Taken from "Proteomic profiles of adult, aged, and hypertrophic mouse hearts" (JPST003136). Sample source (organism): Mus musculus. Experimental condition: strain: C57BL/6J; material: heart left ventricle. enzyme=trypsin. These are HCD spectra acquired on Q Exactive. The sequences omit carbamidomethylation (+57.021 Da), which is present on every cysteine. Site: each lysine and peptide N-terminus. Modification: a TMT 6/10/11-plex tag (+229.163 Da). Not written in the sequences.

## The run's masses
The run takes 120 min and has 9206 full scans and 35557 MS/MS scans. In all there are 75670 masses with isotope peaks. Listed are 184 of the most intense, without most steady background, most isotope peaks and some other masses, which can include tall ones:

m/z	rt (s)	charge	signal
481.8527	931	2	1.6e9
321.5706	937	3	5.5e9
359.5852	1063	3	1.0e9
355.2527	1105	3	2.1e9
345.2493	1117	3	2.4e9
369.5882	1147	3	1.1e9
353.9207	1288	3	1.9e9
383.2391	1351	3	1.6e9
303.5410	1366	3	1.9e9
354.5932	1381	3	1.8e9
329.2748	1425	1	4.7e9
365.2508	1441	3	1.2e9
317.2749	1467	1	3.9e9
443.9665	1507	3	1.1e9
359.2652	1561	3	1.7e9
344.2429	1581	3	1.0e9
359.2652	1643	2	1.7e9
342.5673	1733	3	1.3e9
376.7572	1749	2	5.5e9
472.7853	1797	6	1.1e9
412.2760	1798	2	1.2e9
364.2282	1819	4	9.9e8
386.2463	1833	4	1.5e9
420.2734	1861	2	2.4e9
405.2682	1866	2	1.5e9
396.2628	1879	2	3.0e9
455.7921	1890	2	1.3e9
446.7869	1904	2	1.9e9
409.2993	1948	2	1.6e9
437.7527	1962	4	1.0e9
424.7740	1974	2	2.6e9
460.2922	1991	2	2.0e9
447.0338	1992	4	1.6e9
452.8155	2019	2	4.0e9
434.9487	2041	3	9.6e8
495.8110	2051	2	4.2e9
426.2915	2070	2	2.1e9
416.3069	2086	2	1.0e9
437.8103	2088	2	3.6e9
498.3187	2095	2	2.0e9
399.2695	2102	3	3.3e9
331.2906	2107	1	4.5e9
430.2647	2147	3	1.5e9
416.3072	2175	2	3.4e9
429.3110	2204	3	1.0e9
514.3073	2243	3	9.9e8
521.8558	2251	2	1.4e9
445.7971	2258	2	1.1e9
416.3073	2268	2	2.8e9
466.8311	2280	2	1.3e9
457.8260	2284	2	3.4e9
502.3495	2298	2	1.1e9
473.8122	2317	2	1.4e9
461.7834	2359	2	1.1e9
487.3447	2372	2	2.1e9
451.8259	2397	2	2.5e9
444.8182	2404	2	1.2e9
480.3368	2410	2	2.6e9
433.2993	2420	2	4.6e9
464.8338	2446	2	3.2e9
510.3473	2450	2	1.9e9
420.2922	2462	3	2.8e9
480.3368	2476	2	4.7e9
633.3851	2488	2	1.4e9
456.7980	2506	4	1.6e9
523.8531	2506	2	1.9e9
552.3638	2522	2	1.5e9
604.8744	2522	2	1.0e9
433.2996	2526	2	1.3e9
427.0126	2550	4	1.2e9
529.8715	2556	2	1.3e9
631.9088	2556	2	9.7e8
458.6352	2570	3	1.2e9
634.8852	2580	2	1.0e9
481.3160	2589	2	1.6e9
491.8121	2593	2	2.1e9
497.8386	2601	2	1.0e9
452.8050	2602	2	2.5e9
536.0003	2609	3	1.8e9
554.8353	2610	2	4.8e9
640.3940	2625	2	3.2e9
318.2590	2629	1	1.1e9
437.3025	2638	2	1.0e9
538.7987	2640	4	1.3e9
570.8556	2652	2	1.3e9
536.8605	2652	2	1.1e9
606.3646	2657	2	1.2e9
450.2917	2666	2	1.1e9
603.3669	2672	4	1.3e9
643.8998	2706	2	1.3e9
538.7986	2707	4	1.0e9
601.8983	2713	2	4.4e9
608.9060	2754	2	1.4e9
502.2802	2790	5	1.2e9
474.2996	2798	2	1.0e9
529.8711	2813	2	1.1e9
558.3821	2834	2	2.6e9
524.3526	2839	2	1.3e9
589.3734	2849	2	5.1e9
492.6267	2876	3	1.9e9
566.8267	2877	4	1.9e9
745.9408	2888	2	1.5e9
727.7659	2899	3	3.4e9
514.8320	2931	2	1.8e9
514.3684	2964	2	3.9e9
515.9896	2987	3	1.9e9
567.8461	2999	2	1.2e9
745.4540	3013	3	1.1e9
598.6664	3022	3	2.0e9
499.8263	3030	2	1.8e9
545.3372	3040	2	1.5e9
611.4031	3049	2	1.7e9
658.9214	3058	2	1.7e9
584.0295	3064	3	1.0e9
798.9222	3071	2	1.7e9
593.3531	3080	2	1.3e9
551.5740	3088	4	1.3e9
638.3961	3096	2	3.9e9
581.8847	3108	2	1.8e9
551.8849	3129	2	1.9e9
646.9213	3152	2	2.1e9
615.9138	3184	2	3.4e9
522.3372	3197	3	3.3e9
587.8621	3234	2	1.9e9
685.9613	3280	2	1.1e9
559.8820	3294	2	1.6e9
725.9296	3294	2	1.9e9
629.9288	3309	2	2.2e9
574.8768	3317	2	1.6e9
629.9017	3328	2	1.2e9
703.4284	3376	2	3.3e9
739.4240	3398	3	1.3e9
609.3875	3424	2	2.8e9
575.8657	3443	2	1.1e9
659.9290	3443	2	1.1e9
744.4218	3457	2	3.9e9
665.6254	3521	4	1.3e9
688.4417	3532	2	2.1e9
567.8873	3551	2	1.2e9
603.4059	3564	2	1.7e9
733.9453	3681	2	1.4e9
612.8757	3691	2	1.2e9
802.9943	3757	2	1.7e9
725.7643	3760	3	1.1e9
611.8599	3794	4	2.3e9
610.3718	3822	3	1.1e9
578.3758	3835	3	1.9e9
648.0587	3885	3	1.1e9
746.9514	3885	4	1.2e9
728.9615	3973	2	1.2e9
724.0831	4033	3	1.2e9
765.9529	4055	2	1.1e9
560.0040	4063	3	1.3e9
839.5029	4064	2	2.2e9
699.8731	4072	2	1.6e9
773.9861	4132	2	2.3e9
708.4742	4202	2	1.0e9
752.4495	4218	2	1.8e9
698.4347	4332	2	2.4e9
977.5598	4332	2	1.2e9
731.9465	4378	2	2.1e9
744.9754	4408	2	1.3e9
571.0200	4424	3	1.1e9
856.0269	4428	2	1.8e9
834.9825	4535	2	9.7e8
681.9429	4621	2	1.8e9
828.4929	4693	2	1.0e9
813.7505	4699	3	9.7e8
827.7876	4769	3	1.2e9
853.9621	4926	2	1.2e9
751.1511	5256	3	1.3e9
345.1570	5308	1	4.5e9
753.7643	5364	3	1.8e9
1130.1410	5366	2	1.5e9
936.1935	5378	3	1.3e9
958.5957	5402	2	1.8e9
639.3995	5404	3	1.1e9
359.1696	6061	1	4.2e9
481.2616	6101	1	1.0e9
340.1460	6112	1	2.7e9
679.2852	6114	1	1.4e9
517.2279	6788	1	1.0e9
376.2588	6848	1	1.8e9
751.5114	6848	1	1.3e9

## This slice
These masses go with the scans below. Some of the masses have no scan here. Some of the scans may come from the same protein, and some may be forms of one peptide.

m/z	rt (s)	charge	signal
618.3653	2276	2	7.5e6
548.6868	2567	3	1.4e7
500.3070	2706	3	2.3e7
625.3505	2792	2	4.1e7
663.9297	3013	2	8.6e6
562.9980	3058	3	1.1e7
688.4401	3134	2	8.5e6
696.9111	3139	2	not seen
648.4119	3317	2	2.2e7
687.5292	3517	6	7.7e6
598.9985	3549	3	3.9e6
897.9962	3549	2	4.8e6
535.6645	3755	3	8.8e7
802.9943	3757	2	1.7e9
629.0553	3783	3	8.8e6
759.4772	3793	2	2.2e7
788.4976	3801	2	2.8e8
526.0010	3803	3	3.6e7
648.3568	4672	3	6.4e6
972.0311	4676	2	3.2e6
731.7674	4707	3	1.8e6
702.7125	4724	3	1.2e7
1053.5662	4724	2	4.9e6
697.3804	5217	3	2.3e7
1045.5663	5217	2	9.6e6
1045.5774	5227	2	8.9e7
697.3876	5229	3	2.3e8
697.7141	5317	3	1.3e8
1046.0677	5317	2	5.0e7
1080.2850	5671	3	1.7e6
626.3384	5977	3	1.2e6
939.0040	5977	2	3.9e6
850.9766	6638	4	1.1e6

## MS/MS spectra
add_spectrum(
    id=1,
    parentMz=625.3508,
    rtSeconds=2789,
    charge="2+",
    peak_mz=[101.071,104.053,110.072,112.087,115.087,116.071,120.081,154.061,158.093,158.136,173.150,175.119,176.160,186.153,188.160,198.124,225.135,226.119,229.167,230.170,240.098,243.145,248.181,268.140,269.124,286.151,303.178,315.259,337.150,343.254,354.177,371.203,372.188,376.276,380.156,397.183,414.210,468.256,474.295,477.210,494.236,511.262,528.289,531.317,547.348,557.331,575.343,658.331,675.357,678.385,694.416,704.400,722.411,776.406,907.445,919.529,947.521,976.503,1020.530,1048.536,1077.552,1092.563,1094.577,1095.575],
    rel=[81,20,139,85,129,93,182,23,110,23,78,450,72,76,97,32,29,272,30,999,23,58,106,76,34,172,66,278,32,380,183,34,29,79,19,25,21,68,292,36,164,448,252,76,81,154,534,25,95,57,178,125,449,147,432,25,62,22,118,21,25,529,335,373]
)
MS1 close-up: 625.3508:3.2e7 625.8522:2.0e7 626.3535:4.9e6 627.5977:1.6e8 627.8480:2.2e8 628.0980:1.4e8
Fragment annotation: y1 = 175.12; y2 = 303.18; y4 = 528.29; y5 = 675.36; y6 = 776.41; y7 = 907.45; b1 = 343.25; b2 = 474.30; b3 = 575.34; b4 = 722.41; b6 = 947.52; y1-NH3 = 158.09; y2-NH3 = 286.15; y3-NH3 = 414.21; y4-NH3 = 511.26; y5-NH3 = 658.33; b3-H2O = 557.33; b4-H2O = 704.40; a1 = 315.26; a3 = 547.35; a4 = 694.42; a6 = 919.53; int. PQ-CO = 198.12; int. PQ = 226.12; int. PQQ = 354.18; immonium Q = 101.07; immonium M = 104.05; immonium R-NH3 = 112.09; immonium F = 120.08; intact tag = 230.17
Hits:
1. IMTFPQQR (very strong)

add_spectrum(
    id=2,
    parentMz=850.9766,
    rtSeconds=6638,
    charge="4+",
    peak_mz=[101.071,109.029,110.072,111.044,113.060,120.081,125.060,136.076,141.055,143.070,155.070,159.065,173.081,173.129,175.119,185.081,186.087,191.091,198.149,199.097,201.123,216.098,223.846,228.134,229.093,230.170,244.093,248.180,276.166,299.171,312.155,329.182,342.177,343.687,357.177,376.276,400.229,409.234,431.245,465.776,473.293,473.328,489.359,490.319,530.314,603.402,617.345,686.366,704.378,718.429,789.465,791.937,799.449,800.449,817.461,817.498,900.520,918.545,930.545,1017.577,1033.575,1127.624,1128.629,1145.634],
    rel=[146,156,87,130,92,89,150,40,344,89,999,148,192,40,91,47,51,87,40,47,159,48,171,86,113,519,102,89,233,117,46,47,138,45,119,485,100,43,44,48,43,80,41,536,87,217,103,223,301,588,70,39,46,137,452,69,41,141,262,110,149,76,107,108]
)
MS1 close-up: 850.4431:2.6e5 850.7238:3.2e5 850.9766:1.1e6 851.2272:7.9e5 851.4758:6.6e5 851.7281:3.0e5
Fragment annotation: y1 = 376.28; y2 = 490.32; y3 = 603.40; y4 = 718.43; y5 = 817.50; y6 = 918.55; y7 = 1033.58; b2 = 431.25; b3 = 530.31; b4 = 617.35; b5 = 704.38; b6 = 817.46; b7 = 930.55; b8 = 1017.58; b9 = 1145.63; y2-NH3 = 473.29; b5-H2O = 686.37; b6-H2O = 799.45; b9-H2O = 1127.62; a6 = 789.47; int. SL-CO = 173.13; int. GQ = 186.09; int. SL = 201.12; int. SQ = 216.10; int. LN = 228.13; int. NN = 229.09; int. DQ = 244.09; int. QLG = 299.17; int. LSQ = 329.18; int. LNN = 342.18; int. LDQ = 357.18; immonium Q = 101.07; intact tag = 230.17; b6-H2O iso1 = 800.45; b9-H2O iso1 = 1128.63
Hits:
1. NSVSSLLSQLNNLLDQLGQLDTVDLNK picked at isotope +1 (strong)

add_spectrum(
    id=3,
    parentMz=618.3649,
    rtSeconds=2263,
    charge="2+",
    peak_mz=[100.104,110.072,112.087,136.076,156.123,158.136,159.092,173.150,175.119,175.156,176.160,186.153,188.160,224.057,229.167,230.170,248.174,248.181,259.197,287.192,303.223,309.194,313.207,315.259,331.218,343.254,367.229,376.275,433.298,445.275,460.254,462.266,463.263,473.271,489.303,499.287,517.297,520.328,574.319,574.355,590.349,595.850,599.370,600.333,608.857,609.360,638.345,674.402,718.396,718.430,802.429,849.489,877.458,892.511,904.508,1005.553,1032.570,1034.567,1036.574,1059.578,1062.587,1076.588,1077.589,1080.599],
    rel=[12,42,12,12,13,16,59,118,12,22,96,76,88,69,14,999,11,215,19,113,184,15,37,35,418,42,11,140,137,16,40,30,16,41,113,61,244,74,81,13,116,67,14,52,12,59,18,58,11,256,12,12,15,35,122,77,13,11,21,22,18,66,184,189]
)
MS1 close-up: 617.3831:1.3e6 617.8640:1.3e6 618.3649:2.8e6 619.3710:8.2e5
Fragment annotation: y1 = 376.28; y2 = 433.30; y3 = 520.33; y4++ = 309.19; y5 = 718.43; y6 = 904.51; b1 = 331.22; b2 = 517.30; b5 = 802.43; y4-H2O = 599.37; b2-H2O = 499.29; b3-H2O = 600.33; a1 = 303.22; a2 = 489.30; a3 = 590.35; parent-H2O++ = 608.86; immonium W = 159.09; intact tag = 230.17; parent-H2O++ iso1 = 609.36
Hits:
1. TWTPSGK picked at isotope +1 (very strong)

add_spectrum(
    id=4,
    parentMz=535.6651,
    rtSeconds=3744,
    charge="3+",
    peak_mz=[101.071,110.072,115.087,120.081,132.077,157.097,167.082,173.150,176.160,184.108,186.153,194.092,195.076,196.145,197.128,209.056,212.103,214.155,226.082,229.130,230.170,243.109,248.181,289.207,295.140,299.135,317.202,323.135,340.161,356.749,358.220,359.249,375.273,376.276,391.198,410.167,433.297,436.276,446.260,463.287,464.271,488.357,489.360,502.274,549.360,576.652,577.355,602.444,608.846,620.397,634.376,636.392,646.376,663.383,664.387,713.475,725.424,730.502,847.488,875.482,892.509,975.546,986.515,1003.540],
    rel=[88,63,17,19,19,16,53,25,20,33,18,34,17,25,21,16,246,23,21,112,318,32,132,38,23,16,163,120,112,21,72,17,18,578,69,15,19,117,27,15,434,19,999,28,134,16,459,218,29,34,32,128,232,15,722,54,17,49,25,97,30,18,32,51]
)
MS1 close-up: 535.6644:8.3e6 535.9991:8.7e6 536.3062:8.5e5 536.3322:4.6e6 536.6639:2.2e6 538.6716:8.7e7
Fragment annotation: y1 = 376.28; y2 = 489.36; y3 = 602.44; y4 = 730.50; b1 = 317.20; b2 = 464.27; b3 = 577.36; b4 = 664.39; b6 = 875.48; b7 = 1003.54; y1-NH3 = 359.25; y4-NH3 = 713.48; b2-H2O = 446.26; b4-H2O = 646.38; b7-NH3 = 986.52; a1 = 289.21; a2 = 436.28; a3 = 549.36; a4 = 636.39; a6 = 847.49; a7 = 975.55; int. PN-CO = 184.11; int. PN = 212.10; int. NQ = 243.11; int. SPN = 299.14; int. PNQ = 340.16; immonium Q = 101.07; immonium F = 120.08; intact tag = 230.17
Hits:
1. SFLSPNQILK (very strong)

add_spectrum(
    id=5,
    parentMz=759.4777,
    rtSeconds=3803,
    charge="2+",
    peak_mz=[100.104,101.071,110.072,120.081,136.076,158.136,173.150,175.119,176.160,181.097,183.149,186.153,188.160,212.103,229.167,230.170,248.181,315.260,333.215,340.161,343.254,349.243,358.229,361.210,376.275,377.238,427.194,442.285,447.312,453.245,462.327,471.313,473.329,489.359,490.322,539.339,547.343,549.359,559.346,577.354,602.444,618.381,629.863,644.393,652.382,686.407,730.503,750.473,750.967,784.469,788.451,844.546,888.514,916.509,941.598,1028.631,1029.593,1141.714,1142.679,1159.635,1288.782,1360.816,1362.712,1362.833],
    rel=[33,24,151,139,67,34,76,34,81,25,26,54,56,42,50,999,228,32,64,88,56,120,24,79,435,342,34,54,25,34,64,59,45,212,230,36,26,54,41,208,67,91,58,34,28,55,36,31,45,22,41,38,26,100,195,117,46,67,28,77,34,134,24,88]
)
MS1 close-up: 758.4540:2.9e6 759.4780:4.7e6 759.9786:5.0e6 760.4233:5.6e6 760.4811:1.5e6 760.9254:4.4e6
Relative to scan 4, this peptide measures about 87.03 Da lighter. The peaks in common include scan 4's y1, y2, y3 and y4. Shifted by that mass: that scan's b2 to 377.24 (b1 here), b3 to 490.32 (b2 here), b4 to 577.35 (b3 here), b6 to 788.45 (b5 here), b7 to 916.51 (b6 here).
Fragment annotation: y1 = 376.28; y2 = 489.36; y3 = 602.44; y4 = 730.50; y5 = 844.55; y6 = 941.60; y7 = 1028.63; y8 = 1141.71; b1 = 377.24; b2 = 490.32; b3 = 577.35; b5 = 788.45; b6 = 916.51; b7 = 1029.59; b8 = 1142.68; b3-H2O = 559.35; a1 = 349.24; a2 = 462.33; a3 = 549.36; a6 = 888.51; parent-H2O++ = 750.47; parent-NH3++ = 750.97; int. PN = 212.10; int. PNQ = 340.16; int. SPNQ = 427.19; int. PNQI = 453.25; immonium Q = 101.07; immonium F = 120.08; intact tag = 230.17
Hits:
1. FLSPNQILK (very strong)

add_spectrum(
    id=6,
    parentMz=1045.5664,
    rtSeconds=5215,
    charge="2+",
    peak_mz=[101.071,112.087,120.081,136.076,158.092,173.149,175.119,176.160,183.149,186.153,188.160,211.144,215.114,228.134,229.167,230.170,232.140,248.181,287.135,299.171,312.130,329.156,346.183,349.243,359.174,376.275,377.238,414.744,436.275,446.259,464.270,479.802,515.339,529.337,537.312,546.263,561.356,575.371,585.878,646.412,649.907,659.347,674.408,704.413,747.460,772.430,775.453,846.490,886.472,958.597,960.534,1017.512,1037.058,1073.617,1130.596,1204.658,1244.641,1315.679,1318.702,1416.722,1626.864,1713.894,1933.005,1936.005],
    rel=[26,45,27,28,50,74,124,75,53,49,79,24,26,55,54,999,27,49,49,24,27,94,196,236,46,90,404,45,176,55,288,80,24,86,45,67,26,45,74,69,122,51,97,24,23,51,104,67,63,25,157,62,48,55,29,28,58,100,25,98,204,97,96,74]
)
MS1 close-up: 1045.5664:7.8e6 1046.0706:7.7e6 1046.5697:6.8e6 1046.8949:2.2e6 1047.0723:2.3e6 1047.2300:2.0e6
Fragment annotation: y1 = 175.12; y2 = 232.14; y3 = 346.18; y5 = 546.26; y6 = 659.35; y7 = 772.43; y8 = 886.47; y9 = 1017.51; y10 = 1130.60; y11 = 1244.64; y12 = 1315.68; y13 = 1416.72; y15 = 1626.86; y16 = 1713.89; b1 = 377.24; b2 = 464.27; b4 = 674.41; b5 = 775.45; b6 = 846.49; b7 = 960.53; b8 = 1073.62; b9 = 1204.66; b10 = 1318.70; y1-NH3 = 158.09; y2-NH3 = 215.11; y3-NH3 = 329.16; b2-H2O = 446.26; a1 = 349.24; a2 = 436.28; a4 = 646.41; a5 = 747.46; parent-NH3++ = 1037.06; int. PL-CO = 183.15; int. PL = 211.14; int. NL = 228.13; int. TAN = 287.14; int. ANL = 299.17; int. NLM = 359.17; immonium R-NH3 = 112.09; immonium F = 120.08; intact tag = 230.17
Hits:
1. FSPLTANLMNLLAENGR (very strong)

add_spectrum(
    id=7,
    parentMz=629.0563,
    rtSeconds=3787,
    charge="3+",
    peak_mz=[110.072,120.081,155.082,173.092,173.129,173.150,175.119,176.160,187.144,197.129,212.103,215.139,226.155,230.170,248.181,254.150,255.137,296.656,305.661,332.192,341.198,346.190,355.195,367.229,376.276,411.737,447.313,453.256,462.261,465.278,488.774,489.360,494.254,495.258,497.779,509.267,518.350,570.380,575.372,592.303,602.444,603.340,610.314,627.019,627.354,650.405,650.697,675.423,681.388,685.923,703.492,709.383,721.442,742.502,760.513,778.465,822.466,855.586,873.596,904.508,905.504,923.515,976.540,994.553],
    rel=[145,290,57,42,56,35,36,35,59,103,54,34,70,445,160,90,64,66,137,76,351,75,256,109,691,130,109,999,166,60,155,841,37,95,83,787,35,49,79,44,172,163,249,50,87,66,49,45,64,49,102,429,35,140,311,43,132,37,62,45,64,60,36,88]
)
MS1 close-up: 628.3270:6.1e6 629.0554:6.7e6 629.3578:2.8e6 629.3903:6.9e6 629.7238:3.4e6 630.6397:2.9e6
Fragment annotation: none
Hits: no confident match

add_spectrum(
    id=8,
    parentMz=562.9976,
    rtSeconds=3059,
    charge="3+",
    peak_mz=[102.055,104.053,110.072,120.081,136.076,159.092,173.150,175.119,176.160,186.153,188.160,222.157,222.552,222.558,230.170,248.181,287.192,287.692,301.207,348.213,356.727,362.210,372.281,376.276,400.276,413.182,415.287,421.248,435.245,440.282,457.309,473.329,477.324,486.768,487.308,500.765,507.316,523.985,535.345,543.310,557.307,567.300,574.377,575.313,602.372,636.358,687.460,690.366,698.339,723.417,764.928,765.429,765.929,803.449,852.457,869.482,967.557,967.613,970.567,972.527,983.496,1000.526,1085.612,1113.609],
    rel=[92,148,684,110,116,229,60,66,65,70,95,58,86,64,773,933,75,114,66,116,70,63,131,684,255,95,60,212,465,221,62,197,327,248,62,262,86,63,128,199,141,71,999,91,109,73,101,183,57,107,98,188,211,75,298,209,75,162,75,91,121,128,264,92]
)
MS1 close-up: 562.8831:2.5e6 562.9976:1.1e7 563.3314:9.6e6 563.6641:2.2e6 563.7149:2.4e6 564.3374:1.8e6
Fragment annotation: y1 = 376.28; y2 = 477.32; y3 = 574.38; y3++ = 287.69; y4 = 687.46; b1 = 301.21; b2 = 457.31; b5 = 869.48; b5++ = 435.25; b6 = 1000.53; b6++ = 500.77; b7 = 1113.61; b7++ = 557.31; b2-NH3 = 440.28; b4-NH3 = 723.42; b4-NH3++ = 362.21; b5-NH3 = 852.46; b6-NH3 = 983.50; a6 = 972.53; a7 = 1085.61; int. PWE = 413.18; immonium E = 102.06; immonium M = 104.05; immonium W = 159.09; intact tag = 230.17
Hits:
1. ARPWEMLPTK (very strong)

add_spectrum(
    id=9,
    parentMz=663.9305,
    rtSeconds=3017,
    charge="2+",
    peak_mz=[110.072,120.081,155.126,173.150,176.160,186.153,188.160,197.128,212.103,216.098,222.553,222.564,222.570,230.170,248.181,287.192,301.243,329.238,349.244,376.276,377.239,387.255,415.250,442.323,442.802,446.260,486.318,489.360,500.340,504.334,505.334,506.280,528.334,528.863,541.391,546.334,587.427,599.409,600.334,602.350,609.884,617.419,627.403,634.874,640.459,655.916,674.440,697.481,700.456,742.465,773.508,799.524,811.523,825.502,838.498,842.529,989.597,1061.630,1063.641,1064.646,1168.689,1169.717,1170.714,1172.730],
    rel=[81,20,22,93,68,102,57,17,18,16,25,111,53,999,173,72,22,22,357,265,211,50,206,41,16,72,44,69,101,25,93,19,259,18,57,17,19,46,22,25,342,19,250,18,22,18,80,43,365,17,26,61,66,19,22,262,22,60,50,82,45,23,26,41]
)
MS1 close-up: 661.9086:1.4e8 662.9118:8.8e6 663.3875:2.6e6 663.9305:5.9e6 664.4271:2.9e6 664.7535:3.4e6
Fragment annotation: y1 = 376.28; y2 = 489.36; y4 = 700.46; y5 = 799.52; b1 = 287.19; b2 = 415.25; b3 = 528.33; b4 = 627.40; b6 = 838.50; a2 = 387.26; a3 = 500.34; a4 = 599.41; intact tag = 230.17
Hits:
1. GQLVPNLK (very strong)

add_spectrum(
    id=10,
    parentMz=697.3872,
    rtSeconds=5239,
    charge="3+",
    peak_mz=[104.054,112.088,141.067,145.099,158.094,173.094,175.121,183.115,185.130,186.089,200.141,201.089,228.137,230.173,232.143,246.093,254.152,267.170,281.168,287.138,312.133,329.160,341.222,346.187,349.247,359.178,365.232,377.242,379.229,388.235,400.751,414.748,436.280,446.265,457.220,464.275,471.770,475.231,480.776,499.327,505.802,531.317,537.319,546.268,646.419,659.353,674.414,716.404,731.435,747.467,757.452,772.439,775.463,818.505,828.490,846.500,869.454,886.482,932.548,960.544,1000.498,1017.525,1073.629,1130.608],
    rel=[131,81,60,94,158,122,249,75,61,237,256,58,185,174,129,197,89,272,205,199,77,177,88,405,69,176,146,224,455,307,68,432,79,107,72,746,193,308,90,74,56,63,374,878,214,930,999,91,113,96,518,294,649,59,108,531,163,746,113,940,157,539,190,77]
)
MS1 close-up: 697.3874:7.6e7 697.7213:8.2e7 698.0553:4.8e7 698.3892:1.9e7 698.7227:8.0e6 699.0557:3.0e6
Same neutral mass as scan 6, in a different charge state and at about the same time. Shared peaks include scan 6's y2, y3, y5, y6, y7, y8, y9 and y10.
Fragment annotation: y1 = 175.12; y2 = 232.14; y3 = 346.19; y4 = 475.23; y5 = 546.27; y6 = 659.35; y7 = 772.44; y8 = 886.48; y9 = 1017.53; y10 = 1130.61; b1 = 377.24; b2 = 464.28; b4 = 674.41; b5 = 775.46; b6 = 846.50; b7 = 960.54; b8 = 1073.63; y1-NH3 = 158.09; y3-NH3 = 329.16; y4-H2O = 457.22; y8-NH3 = 869.45; y9-NH3 = 1000.50; b2-H2O = 446.27; b5-H2O = 757.45; b6-H2O = 828.49; a1 = 349.25; a2 = 436.28; a4 = 646.42; a5 = 747.47; a6 = 818.51; a7 = 932.55; int. TA-CO = 145.10; int. TA = 173.09; int. LA = 185.13; int. AN = 186.09; int. NL-CO = 200.14; int. AE = 201.09; int. NL = 228.14; int. MN = 246.09; int. TAN = 287.14; int. NLL = 341.22; int. NLM = 359.18; immonium M = 104.05; immonium R-NH3 = 112.09; intact tag = 230.17
Hits:
1. FSPLTANLMNLLAENGR (strong)

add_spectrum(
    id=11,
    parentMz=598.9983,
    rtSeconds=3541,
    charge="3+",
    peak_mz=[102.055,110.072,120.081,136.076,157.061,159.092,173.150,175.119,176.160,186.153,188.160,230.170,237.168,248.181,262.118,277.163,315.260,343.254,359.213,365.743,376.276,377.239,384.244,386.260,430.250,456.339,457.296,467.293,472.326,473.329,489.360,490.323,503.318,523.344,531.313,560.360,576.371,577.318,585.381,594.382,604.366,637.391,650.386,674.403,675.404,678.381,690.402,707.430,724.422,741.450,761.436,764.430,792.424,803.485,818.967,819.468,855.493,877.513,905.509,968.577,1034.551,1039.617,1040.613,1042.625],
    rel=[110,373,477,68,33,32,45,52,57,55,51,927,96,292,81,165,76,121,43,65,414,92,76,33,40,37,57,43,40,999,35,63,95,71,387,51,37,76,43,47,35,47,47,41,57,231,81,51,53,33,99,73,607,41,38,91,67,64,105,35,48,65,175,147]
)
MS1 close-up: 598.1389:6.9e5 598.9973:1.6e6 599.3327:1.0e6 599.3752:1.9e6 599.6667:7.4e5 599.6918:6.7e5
Fragment annotation: y1 = 376.28; y2 = 473.33; y2++ = 237.17; y4 = 674.40; y5 = 761.44; b2 = 384.24; b3 = 531.31; b4 = 678.38; b5 = 792.42; b6 = 905.51; b7 = 1034.55; a3 = 503.32; a4 = 650.39; a5 = 764.43; a6 = 877.51; int. FN = 262.12; immonium E = 102.06; immonium F = 120.08; intact tag = 230.17
Hits:
1. PGFFNLESSNPK (very strong)

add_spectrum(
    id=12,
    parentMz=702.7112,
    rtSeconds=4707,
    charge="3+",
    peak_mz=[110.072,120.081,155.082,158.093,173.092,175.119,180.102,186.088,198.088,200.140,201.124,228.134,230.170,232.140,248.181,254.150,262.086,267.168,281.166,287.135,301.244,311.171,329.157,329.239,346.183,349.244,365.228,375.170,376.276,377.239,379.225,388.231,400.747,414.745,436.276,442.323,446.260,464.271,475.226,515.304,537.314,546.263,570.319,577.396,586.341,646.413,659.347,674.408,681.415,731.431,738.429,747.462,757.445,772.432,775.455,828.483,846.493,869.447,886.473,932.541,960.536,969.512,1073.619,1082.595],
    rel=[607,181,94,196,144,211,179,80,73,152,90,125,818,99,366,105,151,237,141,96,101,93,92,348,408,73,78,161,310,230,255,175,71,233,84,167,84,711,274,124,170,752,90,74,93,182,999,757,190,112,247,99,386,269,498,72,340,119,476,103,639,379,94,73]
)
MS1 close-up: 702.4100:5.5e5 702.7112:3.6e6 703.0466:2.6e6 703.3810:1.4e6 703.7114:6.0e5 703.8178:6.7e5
Relative to scan 10, this peptide measures about 15.97 Da heavier. The peaks in common include scan 10's y1, y2, y3, y4, y5, y6, y7 and y8.
Fragment annotation: y1 = 175.12; y2 = 232.14; y3 = 346.18; y4 = 475.23; y5 = 546.26; y6 = 659.35; y7 = 772.43; y8 = 886.47; b1 = 377.24; b2 = 464.27; b4 = 674.41; b5 = 775.46; b6 = 846.49; b7 = 960.54; b8 = 1073.62; y1-NH3 = 158.09; y3-NH3 = 329.16; y8-NH3 = 869.45; y9-CH4SO = 969.51; y10-CH4SO = 1082.60; b2-H2O = 446.26; b5-H2O = 757.45; b6-H2O = 828.48; a1 = 349.24; a2 = 436.28; a4 = 646.41; a5 = 747.46; a7 = 932.54; int. TA-H2O = 155.08; int. TA = 173.09; int. AN = 186.09; int. NL-CO = 200.14; int. NL = 228.13; int. M(ox)N = 262.09; int. TAN = 287.14; int. NLM(ox) = 375.17; immonium F = 120.08; intact tag = 230.17
Hits:
1. FSPLTANLM(ox)NLLAENGR (very strong)

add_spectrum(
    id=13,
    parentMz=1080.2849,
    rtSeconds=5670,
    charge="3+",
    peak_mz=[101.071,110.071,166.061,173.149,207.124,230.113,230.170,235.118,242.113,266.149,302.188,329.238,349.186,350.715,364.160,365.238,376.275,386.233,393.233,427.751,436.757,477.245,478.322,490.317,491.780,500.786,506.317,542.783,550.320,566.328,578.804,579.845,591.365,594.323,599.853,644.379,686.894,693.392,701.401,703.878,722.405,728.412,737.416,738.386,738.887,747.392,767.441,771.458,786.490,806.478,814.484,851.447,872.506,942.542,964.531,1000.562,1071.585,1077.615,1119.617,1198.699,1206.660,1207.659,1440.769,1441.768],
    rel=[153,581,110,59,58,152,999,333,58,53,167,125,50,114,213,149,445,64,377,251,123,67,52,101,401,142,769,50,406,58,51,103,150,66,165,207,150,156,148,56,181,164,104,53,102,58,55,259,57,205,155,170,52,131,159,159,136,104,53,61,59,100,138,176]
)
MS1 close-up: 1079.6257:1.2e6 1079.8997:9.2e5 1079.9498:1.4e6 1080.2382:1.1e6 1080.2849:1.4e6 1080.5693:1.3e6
Fragment annotation: y1 = 376.28; y2 = 490.32; y3 = 591.37; y4 = 722.41; y5 = 851.45; y6 = 964.53; y7 = 1077.62; y8 = 1206.66; b1 = 393.23; b2 = 506.32; b5 = 771.46; b6 = 872.51; b7 = 1000.56; b9 = 1198.70; a1 = 365.24; a2 = 478.32; int. PPA = 266.15; int. PPATQV = 594.32; immonium Q = 101.07; immonium H = 110.07; intact tag = 230.17
Hits:
1. YLPPATQVVLVSATLPH(ox)EILEMTNK (moderate)
2. YLPPATQVVLVSATLP(ox)HEILEMTNK (very weak)
The fragments leave the site open.

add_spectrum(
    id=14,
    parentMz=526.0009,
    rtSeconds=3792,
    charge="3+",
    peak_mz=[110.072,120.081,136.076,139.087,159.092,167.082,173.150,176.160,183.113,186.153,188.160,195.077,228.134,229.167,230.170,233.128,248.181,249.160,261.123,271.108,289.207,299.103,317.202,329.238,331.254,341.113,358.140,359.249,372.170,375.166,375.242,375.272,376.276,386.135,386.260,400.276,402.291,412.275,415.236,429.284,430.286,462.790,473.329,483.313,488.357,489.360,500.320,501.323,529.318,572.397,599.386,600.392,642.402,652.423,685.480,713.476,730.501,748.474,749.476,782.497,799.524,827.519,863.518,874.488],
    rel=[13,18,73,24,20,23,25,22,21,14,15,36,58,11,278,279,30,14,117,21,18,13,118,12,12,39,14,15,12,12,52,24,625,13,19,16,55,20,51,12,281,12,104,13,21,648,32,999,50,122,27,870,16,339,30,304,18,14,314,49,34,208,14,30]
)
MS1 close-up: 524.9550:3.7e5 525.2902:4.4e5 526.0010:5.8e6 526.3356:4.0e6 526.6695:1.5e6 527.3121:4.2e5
Fragment annotation: y1 = 376.28; y2 = 489.36; y3 = 652.42; y4 = 749.48; y4++ = 375.24; y5 = 863.52; b1 = 317.20; b2 = 430.29; b3 = 501.32; b4 = 600.39; b5 = 713.48; b6 = 827.52; y1-NH3 = 359.25; b2-H2O = 412.28; b3-H2O = 483.31; a1 = 289.21; a2 = 402.29; a3 = 473.33; a4 = 572.40; a5 = 685.48; a6 = 799.52; int. LN = 228.13; int. PY-CO = 233.13; int. PY = 261.12; int. NPY = 375.17; immonium Y = 136.08; intact tag = 230.17
Hits:
1. SLAVLNPYIK (very strong)

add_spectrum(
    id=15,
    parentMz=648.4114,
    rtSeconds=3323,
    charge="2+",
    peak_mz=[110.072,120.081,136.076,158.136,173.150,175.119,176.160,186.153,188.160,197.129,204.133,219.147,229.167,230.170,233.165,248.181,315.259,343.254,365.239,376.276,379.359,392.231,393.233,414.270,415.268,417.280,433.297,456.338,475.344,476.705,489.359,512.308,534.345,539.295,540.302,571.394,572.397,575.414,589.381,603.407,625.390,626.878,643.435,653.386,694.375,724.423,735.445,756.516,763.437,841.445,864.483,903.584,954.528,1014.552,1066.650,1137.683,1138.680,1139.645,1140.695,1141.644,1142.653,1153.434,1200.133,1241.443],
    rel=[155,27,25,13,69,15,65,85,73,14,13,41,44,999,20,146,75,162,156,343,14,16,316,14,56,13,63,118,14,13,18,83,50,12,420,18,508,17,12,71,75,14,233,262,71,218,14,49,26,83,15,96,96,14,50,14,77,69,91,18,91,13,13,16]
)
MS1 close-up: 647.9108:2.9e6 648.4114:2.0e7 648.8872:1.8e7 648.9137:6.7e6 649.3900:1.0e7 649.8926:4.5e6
Fragment annotation: y1 = 376.28; y2 = 475.34; y3 = 572.40; y4 = 643.44; y5 = 756.52; y6 = 903.58; b1 = 393.23; b2 = 540.30; b3 = 653.39; b4 = 724.42; a1 = 365.24; a2 = 512.31; a3 = 625.39; int. PV = 197.13; immonium F = 120.08; immonium Y = 136.08; intact tag = 230.17
Hits:
1. YFIAPVK (very strong)
Probably co-isolated: LLFCTGK [z=2] - y2 = 433.30; b2 = 456.34; y3 = 534.35; b3 = 603.41; y4 = 694.38; b4 = 763.44; y5 = 841.45; b5 = 864.48; y6 = 954.53

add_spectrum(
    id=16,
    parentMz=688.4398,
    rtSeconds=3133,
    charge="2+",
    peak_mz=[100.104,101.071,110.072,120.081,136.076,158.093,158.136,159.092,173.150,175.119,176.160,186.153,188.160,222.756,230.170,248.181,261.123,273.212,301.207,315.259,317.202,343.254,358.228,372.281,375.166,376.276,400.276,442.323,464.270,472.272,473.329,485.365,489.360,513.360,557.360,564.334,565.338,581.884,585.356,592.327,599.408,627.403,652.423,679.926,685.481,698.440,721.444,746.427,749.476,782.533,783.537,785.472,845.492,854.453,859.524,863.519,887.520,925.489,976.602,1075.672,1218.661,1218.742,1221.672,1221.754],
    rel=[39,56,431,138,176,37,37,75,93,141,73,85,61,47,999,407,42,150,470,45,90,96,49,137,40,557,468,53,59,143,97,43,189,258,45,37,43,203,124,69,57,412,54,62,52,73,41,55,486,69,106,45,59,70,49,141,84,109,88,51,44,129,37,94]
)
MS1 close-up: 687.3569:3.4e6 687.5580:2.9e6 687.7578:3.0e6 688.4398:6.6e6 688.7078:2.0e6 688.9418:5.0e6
Relative to scan 14, this peptide measures about 200.12 Da lighter. The peaks in common include that scan's y1, y2, y3, y4 and y5. Shifted by that mass: scan 14's b3 to 301.21 (b1 here), b4 to 400.28 (b2 here), b5 to 513.36 (b3 here), b6 to 627.40 (b4 here).
Fragment annotation: y1 = 376.28; y2 = 489.36; y3 = 652.42; y4 = 749.48; y5 = 863.52; y6 = 976.60; y7 = 1075.67; b1 = 301.21; b2 = 400.28; b3 = 513.36; b4 = 627.40; b6 = 887.52; a1 = 273.21; a2 = 372.28; a3 = 485.37; a4 = 599.41; a6 = 859.52; parent-NH3++ = 679.93; int. PY = 261.12; int. NPY = 375.17; immonium Y = 136.08; intact tag = 230.17
Hits:
1. AVLNPYIK (very strong)

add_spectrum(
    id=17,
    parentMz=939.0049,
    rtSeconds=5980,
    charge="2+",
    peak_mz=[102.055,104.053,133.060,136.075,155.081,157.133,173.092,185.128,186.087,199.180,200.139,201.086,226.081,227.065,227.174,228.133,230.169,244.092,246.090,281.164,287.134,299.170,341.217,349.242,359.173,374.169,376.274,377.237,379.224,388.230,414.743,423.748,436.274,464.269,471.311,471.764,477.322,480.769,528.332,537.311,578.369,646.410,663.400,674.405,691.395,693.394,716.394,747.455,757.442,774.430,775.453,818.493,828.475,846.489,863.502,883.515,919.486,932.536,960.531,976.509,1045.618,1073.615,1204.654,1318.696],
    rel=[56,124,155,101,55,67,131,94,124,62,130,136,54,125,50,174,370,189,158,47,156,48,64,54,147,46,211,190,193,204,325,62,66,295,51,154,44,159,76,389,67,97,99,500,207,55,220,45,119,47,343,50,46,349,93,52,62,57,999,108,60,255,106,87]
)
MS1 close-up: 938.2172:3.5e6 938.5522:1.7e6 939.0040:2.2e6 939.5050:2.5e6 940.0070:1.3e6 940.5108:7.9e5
Relative to scan 6, this peptide measures about 213.12 Da lighter. Recurring here: scan 6's b2, b4, b5, b6, b7, b8, b9 and b10. Shifted by that mass: scan 6's y3 to 133.06 (y1 here).
Fragment annotation: y1 = 133.06; b1 = 377.24; b2 = 464.27; b4 = 674.41; b5 = 775.45; b6 = 846.49; b7 = 960.53; b8 = 1073.62; b9 = 1204.65; b10 = 1318.70; y2-H2O = 244.09; b5-H2O = 757.44; b6-H2O = 828.48; a1 = 349.24; a2 = 436.27; a4 = 646.41; a5 = 747.46; a6 = 818.49; a7 = 932.54; a8 = 1045.62; int. TA-H2O = 155.08; int. LA-CO = 157.13; int. TA = 173.09; int. LA = 185.13; int. AN = 186.09; int. LL-CO = 199.18; int. NL-CO = 200.14; int. AE = 201.09; int. LL = 227.17; int. NL = 228.13; int. MN = 246.09; int. TAN = 287.13; int. ANL = 299.17; int. NLL = 341.22; int. NLM = 359.17; immonium E = 102.06; immonium M = 104.05; intact tag = 230.17
Hits:
1. FSPLTANLMNLLAEN (very strong)

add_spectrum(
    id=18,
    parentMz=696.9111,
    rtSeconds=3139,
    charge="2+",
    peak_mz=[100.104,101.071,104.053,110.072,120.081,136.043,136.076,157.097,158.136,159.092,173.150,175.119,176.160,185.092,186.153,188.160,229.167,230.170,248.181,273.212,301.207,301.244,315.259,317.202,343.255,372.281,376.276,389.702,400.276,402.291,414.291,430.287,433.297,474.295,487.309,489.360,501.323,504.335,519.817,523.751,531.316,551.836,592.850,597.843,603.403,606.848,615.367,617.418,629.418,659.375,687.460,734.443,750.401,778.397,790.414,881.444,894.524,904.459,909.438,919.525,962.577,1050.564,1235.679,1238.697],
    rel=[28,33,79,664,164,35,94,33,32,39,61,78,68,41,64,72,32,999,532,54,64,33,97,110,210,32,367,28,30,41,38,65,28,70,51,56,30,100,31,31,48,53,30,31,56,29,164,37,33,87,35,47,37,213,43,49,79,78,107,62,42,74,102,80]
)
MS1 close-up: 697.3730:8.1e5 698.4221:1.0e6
Fragment annotation: y1 = 376.28; y2 = 489.36; y3 = 603.40; y4 = 734.44; y6 = 919.53; y7 = 1050.56; b1 = 343.26; b2 = 474.30; b3 = 531.32; b4 = 659.38; b5 = 790.41; b6 = 904.46; a1 = 315.26; immonium Q = 101.07; immonium M = 104.05; intact tag = 230.17
Hits:
1. LMGQMNIK (very strong)

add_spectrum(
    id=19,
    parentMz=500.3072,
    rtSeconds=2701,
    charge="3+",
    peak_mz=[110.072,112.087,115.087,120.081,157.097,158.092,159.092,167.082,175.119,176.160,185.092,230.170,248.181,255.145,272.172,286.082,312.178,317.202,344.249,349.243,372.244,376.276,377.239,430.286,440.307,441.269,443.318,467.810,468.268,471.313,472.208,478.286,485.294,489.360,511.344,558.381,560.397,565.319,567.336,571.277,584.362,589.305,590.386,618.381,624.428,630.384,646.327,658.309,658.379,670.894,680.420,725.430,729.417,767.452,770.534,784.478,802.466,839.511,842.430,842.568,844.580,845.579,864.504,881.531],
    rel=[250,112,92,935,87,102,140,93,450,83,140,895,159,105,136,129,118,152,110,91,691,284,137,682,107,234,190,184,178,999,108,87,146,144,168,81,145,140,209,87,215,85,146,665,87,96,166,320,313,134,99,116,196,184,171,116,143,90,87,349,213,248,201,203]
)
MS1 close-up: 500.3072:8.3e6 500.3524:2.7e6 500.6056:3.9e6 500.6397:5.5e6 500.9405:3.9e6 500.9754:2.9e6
Fragment annotation: y1 = 175.12; y2 = 272.17; y5 = 584.36; y8 = 839.51; b5 = 658.38; b6 = 729.42; y1-NH3 = 158.09; y2-NH3 = 255.15; y6-NH3 = 680.42; a5 = 630.38; immonium R-NH3 = 112.09; intact tag = 230.17
Hits:
1. TGGGRAALALQPR picked at isotope +2 (weak)
2. SISTSVYKR (very weak)
More than one peptide fits the precursor and some of the fragments.

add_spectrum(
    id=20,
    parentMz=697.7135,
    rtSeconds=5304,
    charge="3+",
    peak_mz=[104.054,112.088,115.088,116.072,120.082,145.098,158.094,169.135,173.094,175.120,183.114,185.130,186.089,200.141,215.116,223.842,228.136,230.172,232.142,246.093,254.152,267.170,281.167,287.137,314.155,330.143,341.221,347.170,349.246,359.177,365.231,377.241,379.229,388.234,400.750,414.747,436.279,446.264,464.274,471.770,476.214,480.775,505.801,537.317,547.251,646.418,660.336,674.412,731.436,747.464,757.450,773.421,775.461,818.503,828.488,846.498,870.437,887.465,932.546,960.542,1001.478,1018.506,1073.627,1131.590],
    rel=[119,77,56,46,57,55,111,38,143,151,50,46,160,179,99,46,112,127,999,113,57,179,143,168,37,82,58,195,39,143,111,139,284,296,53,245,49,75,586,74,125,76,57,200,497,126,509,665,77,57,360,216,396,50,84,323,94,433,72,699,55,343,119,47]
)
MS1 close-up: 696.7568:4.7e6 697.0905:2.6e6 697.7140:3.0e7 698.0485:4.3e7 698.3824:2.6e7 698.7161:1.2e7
Relative to scan 10, this peptide measures about 0.98 Da heavier. Shared peaks include that scan's b2, b4, b5, b6, b7, b8, y1 and y2. Shifted by that mass: scan 10's y3 to 347.17, y4 to 476.21, y5 to 547.25, y6 to 660.34, y7 to 773.42.
Fragment annotation: y1 = 175.12; y2 = 232.14; y3 = 347.17; y4 = 476.21; y5 = 547.25; y6 = 660.34; y7 = 773.42; y8 = 887.47; y9 = 1018.51; y10 = 1131.59; b1 = 377.24; b2 = 464.27; b4 = 674.41; b5 = 775.46; b6 = 846.50; b7 = 960.54; b8 = 1073.63; y1-NH3 = 158.09; y2-NH3 = 215.12; y3-NH3 = 330.14; y8-NH3 = 870.44; y9-NH3 = 1001.48; b2-H2O = 446.26; b5-H2O = 757.45; b6-H2O = 828.49; a1 = 349.25; a2 = 436.28; a4 = 646.42; a5 = 747.46; a6 = 818.50; a7 = 932.55; int. TA-CO = 145.10; int. TA = 173.09; int. LA = 185.13; int. AN = 186.09; int. NL-CO = 200.14; int. NL = 228.14; int. MN = 246.09; int. TAN = 287.14; int. NLL = 341.22; int. NLM = 359.18; immonium M = 104.05; immonium R-NH3 = 112.09; immonium F = 120.08; intact tag = 230.17
Hits:
1. FSPLTANLMNLLAEN(deam)GR (very strong)

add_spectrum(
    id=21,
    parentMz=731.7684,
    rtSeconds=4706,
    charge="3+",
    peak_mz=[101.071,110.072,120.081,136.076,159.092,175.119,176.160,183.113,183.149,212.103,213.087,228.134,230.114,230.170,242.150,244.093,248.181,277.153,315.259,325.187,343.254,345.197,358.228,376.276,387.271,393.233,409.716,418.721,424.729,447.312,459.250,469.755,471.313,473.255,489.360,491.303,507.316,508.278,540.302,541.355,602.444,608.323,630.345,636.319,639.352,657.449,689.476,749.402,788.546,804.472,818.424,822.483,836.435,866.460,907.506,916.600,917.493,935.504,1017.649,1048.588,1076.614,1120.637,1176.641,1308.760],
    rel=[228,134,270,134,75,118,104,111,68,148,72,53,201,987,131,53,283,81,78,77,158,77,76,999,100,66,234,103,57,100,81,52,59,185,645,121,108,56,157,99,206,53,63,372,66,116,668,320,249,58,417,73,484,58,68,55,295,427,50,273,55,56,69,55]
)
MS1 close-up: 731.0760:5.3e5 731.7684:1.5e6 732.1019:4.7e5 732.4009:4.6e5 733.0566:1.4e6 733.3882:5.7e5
Fragment annotation: y1 = 376.28; y2 = 489.36; y3 = 602.44; y4 = 689.48; y5 = 788.55; y6 = 916.60; y7 = 1017.65; b1 = 345.20; b2 = 473.26; b3 = 636.32; b4 = 749.40; b5 = 836.44; b6 = 935.50; b7 = 1048.59; b8 = 1176.64; b5-H2O = 818.42; b6-H2O = 917.49; a3 = 608.32; a6 = 907.51; int. QT-H2O = 212.10; int. QV = 228.13; int. QT = 230.11; int. LQ = 242.15; int. YI = 277.15; immonium Q = 101.07; immonium Y = 136.08; intact tag = 230.17
Hits:
1. DQYISVLQTQVSLLK (very strong)

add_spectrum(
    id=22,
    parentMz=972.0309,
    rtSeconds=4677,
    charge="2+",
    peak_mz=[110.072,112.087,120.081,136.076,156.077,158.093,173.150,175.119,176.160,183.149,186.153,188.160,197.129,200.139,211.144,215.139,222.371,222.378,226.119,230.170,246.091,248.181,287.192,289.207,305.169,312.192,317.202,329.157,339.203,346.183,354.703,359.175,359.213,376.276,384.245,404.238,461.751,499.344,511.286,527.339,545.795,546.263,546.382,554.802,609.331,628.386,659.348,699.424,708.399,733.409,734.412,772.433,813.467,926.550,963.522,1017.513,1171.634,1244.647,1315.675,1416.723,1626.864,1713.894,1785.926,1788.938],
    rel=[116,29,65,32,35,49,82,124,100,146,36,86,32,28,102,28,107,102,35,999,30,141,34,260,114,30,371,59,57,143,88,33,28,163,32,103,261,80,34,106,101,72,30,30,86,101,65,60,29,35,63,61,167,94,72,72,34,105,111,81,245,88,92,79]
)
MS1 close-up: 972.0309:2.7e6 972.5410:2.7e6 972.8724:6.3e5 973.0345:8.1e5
Against scan 6, this peptide measures about 147.07 Da lighter. Recurring here: that scan's y5, y6, y7, y9, y11, y12, y13 and y15. Moved by the same mass: scan 6's b2 to 317.20 (b1 here), b4 to 527.34 (b3 here), b5 to 628.39 (b4 here), b6 to 699.42 (b5 here), b7 to 813.47 (b6 here).
Fragment annotation: y1 = 175.12; y3 = 346.18; y5 = 546.26; y6 = 659.35; y7 = 772.43; y9 = 1017.51; y11 = 1244.65; y12 = 1315.68; y13 = 1416.72; y15 = 1626.86; b1 = 317.20; b3 = 527.34; b4 = 628.39; b5 = 699.42; b6 = 813.47; b7 = 926.55; b9 = 1171.63; y1-NH3 = 158.09; y3-NH3 = 329.16; a1 = 289.21; a3 = 499.34; parent-NH3++ = 963.52; int. PLT = 312.19; int. NLM = 359.18; immonium R-NH3 = 112.09; intact tag = 230.17
Hits:
1. SPLTANLMNLLAENGR (very strong)

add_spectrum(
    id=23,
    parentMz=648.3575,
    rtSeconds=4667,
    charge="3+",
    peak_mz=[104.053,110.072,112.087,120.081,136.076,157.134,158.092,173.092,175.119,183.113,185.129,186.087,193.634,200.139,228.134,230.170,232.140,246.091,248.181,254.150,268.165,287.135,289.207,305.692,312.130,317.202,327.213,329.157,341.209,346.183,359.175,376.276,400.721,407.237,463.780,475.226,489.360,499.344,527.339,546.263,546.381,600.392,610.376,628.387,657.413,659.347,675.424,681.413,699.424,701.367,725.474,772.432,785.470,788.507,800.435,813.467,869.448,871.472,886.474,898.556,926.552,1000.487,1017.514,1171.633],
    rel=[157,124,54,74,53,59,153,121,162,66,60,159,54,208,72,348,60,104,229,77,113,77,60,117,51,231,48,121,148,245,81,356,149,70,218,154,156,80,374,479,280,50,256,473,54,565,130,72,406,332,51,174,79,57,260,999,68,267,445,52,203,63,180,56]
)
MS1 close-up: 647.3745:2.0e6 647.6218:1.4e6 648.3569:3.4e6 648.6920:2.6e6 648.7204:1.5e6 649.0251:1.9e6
The same neutral mass as scan 22, at another charge and at about the same time. The peaks in common include scan 22's b7, b9, y1, y3, y5, y6, y7 and y9.
Fragment annotation: y1 = 175.12; y2 = 232.14; y3 = 346.18; y4 = 475.23; y5 = 546.26; y6 = 659.35; y7 = 772.43; y8 = 886.47; y9 = 1017.51; b1 = 317.20; b3 = 527.34; b4 = 628.39; b5 = 699.42; b6 = 813.47; b7 = 926.55; b9 = 1171.63; y1-NH3 = 158.09; y3-NH3 = 329.16; y8-NH3 = 869.45; y9-NH3 = 1000.49; b4-H2O = 610.38; b5-H2O = 681.41; a1 = 289.21; a3 = 499.34; a4 = 600.39; a6 = 785.47; a7 = 898.56; int. LA-CO = 157.13; int. TA = 173.09; int. LA = 185.13; int. AN = 186.09; int. NL-CO = 200.14; int. NL = 228.13; int. MN = 246.09; int. TAN = 287.14; int. NLM = 359.18; immonium M = 104.05; immonium R-NH3 = 112.09; intact tag = 230.17
Hits:
1. SPLTANLMNLLAENGR (very strong)

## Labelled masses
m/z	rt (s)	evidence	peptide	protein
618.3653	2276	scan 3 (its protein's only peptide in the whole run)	TWTPSGK picked at isotope +1	Fblim1 (rests on one peptide)
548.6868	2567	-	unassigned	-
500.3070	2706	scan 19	TGGGRAALALQPR picked at isotope +2 (only a guess)	Lamc1, if the peptide is right
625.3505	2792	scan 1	IMTFPQQR	Abhd11
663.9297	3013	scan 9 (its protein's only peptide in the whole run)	GQLVPNLK	Cpn2 (rests on one peptide)
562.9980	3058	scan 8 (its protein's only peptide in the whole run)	ARPWEMLPTK	Fblim1 (rests on one peptide)
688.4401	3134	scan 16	AVLNPYIK	Atp5po
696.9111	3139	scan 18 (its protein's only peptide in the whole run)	LMGQMNIK	Ldah (rests on one peptide)
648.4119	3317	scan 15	YFIAPVK	Lamc1
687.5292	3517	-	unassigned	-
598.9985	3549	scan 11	PGFFNLESSNPK	Lamc1
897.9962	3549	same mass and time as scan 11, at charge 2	PGFFNLESSNPK	Lamc1
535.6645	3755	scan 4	SFLSPNQILK	Atp5po
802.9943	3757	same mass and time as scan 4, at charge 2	SFLSPNQILK	Atp5po
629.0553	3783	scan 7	unassigned	-
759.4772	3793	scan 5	FLSPNQILK	Atp5po
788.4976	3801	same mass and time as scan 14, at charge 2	SLAVLNPYIK	Atp5po
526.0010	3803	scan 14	SLAVLNPYIK	Atp5po
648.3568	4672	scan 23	SPLTANLMNLLAENGR	Atp5po
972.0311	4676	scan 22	SPLTANLMNLLAENGR	Atp5po
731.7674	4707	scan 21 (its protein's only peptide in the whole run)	DQYISVLQTQVSLLK	Golga4 (rests on one peptide)
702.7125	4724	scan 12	FSPLTANLM(ox)NLLAENGR	Atp5po
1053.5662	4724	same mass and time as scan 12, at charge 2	FSPLTANLM(ox)NLLAENGR	Atp5po
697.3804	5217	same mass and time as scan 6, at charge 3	FSPLTANLMNLLAENGR	Atp5po
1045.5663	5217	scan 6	FSPLTANLMNLLAENGR	Atp5po
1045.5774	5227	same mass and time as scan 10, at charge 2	FSPLTANLMNLLAENGR	Atp5po
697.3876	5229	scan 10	FSPLTANLMNLLAENGR	Atp5po
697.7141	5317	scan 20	FSPLTANLMNLLAEN(deam)GR	Atp5po
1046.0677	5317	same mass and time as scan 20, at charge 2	FSPLTANLMNLLAEN(deam)GR	Atp5po
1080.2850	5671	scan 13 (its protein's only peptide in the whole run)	YLPPATQVVLVSATLPH(ox)EILEMTNK (site uncertain)	Eif4a3l1 (rests on one peptide)
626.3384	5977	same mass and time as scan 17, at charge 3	FSPLTANLMNLLAEN	Atp5po
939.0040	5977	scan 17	FSPLTANLMNLLAEN	Atp5po
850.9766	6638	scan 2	NSVSSLLSQLNNLLDQLGQLDTVDLNK picked at isotope +1	Lamc1

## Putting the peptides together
- Scans 2, 11 and 15: 3 peptides of Laminin subunit gamma-1 (Lamc1, P02468). These scans cover residues 477-488, 556-562 and 1506-1532 of its 1607 residues. Scan 19 may belong here too.
- Scans 3 and 8: 2 peptides of Filamin-binding LIM protein 1 (Fblim1, Q71FD7). These scans cover residues 40-49 and 61-67 of its 375 residues.
- Scans 4, 5, 6, 10, 12, 14, 16, 17, 20, 22 and 23: 7 peptides of ATP synthase peripheral stalk subunit OSCP, mitochondrial (Atp5po, Q9DB20). These scans cover residues 75-84, 101-117 and 163-172 of its 213 residues.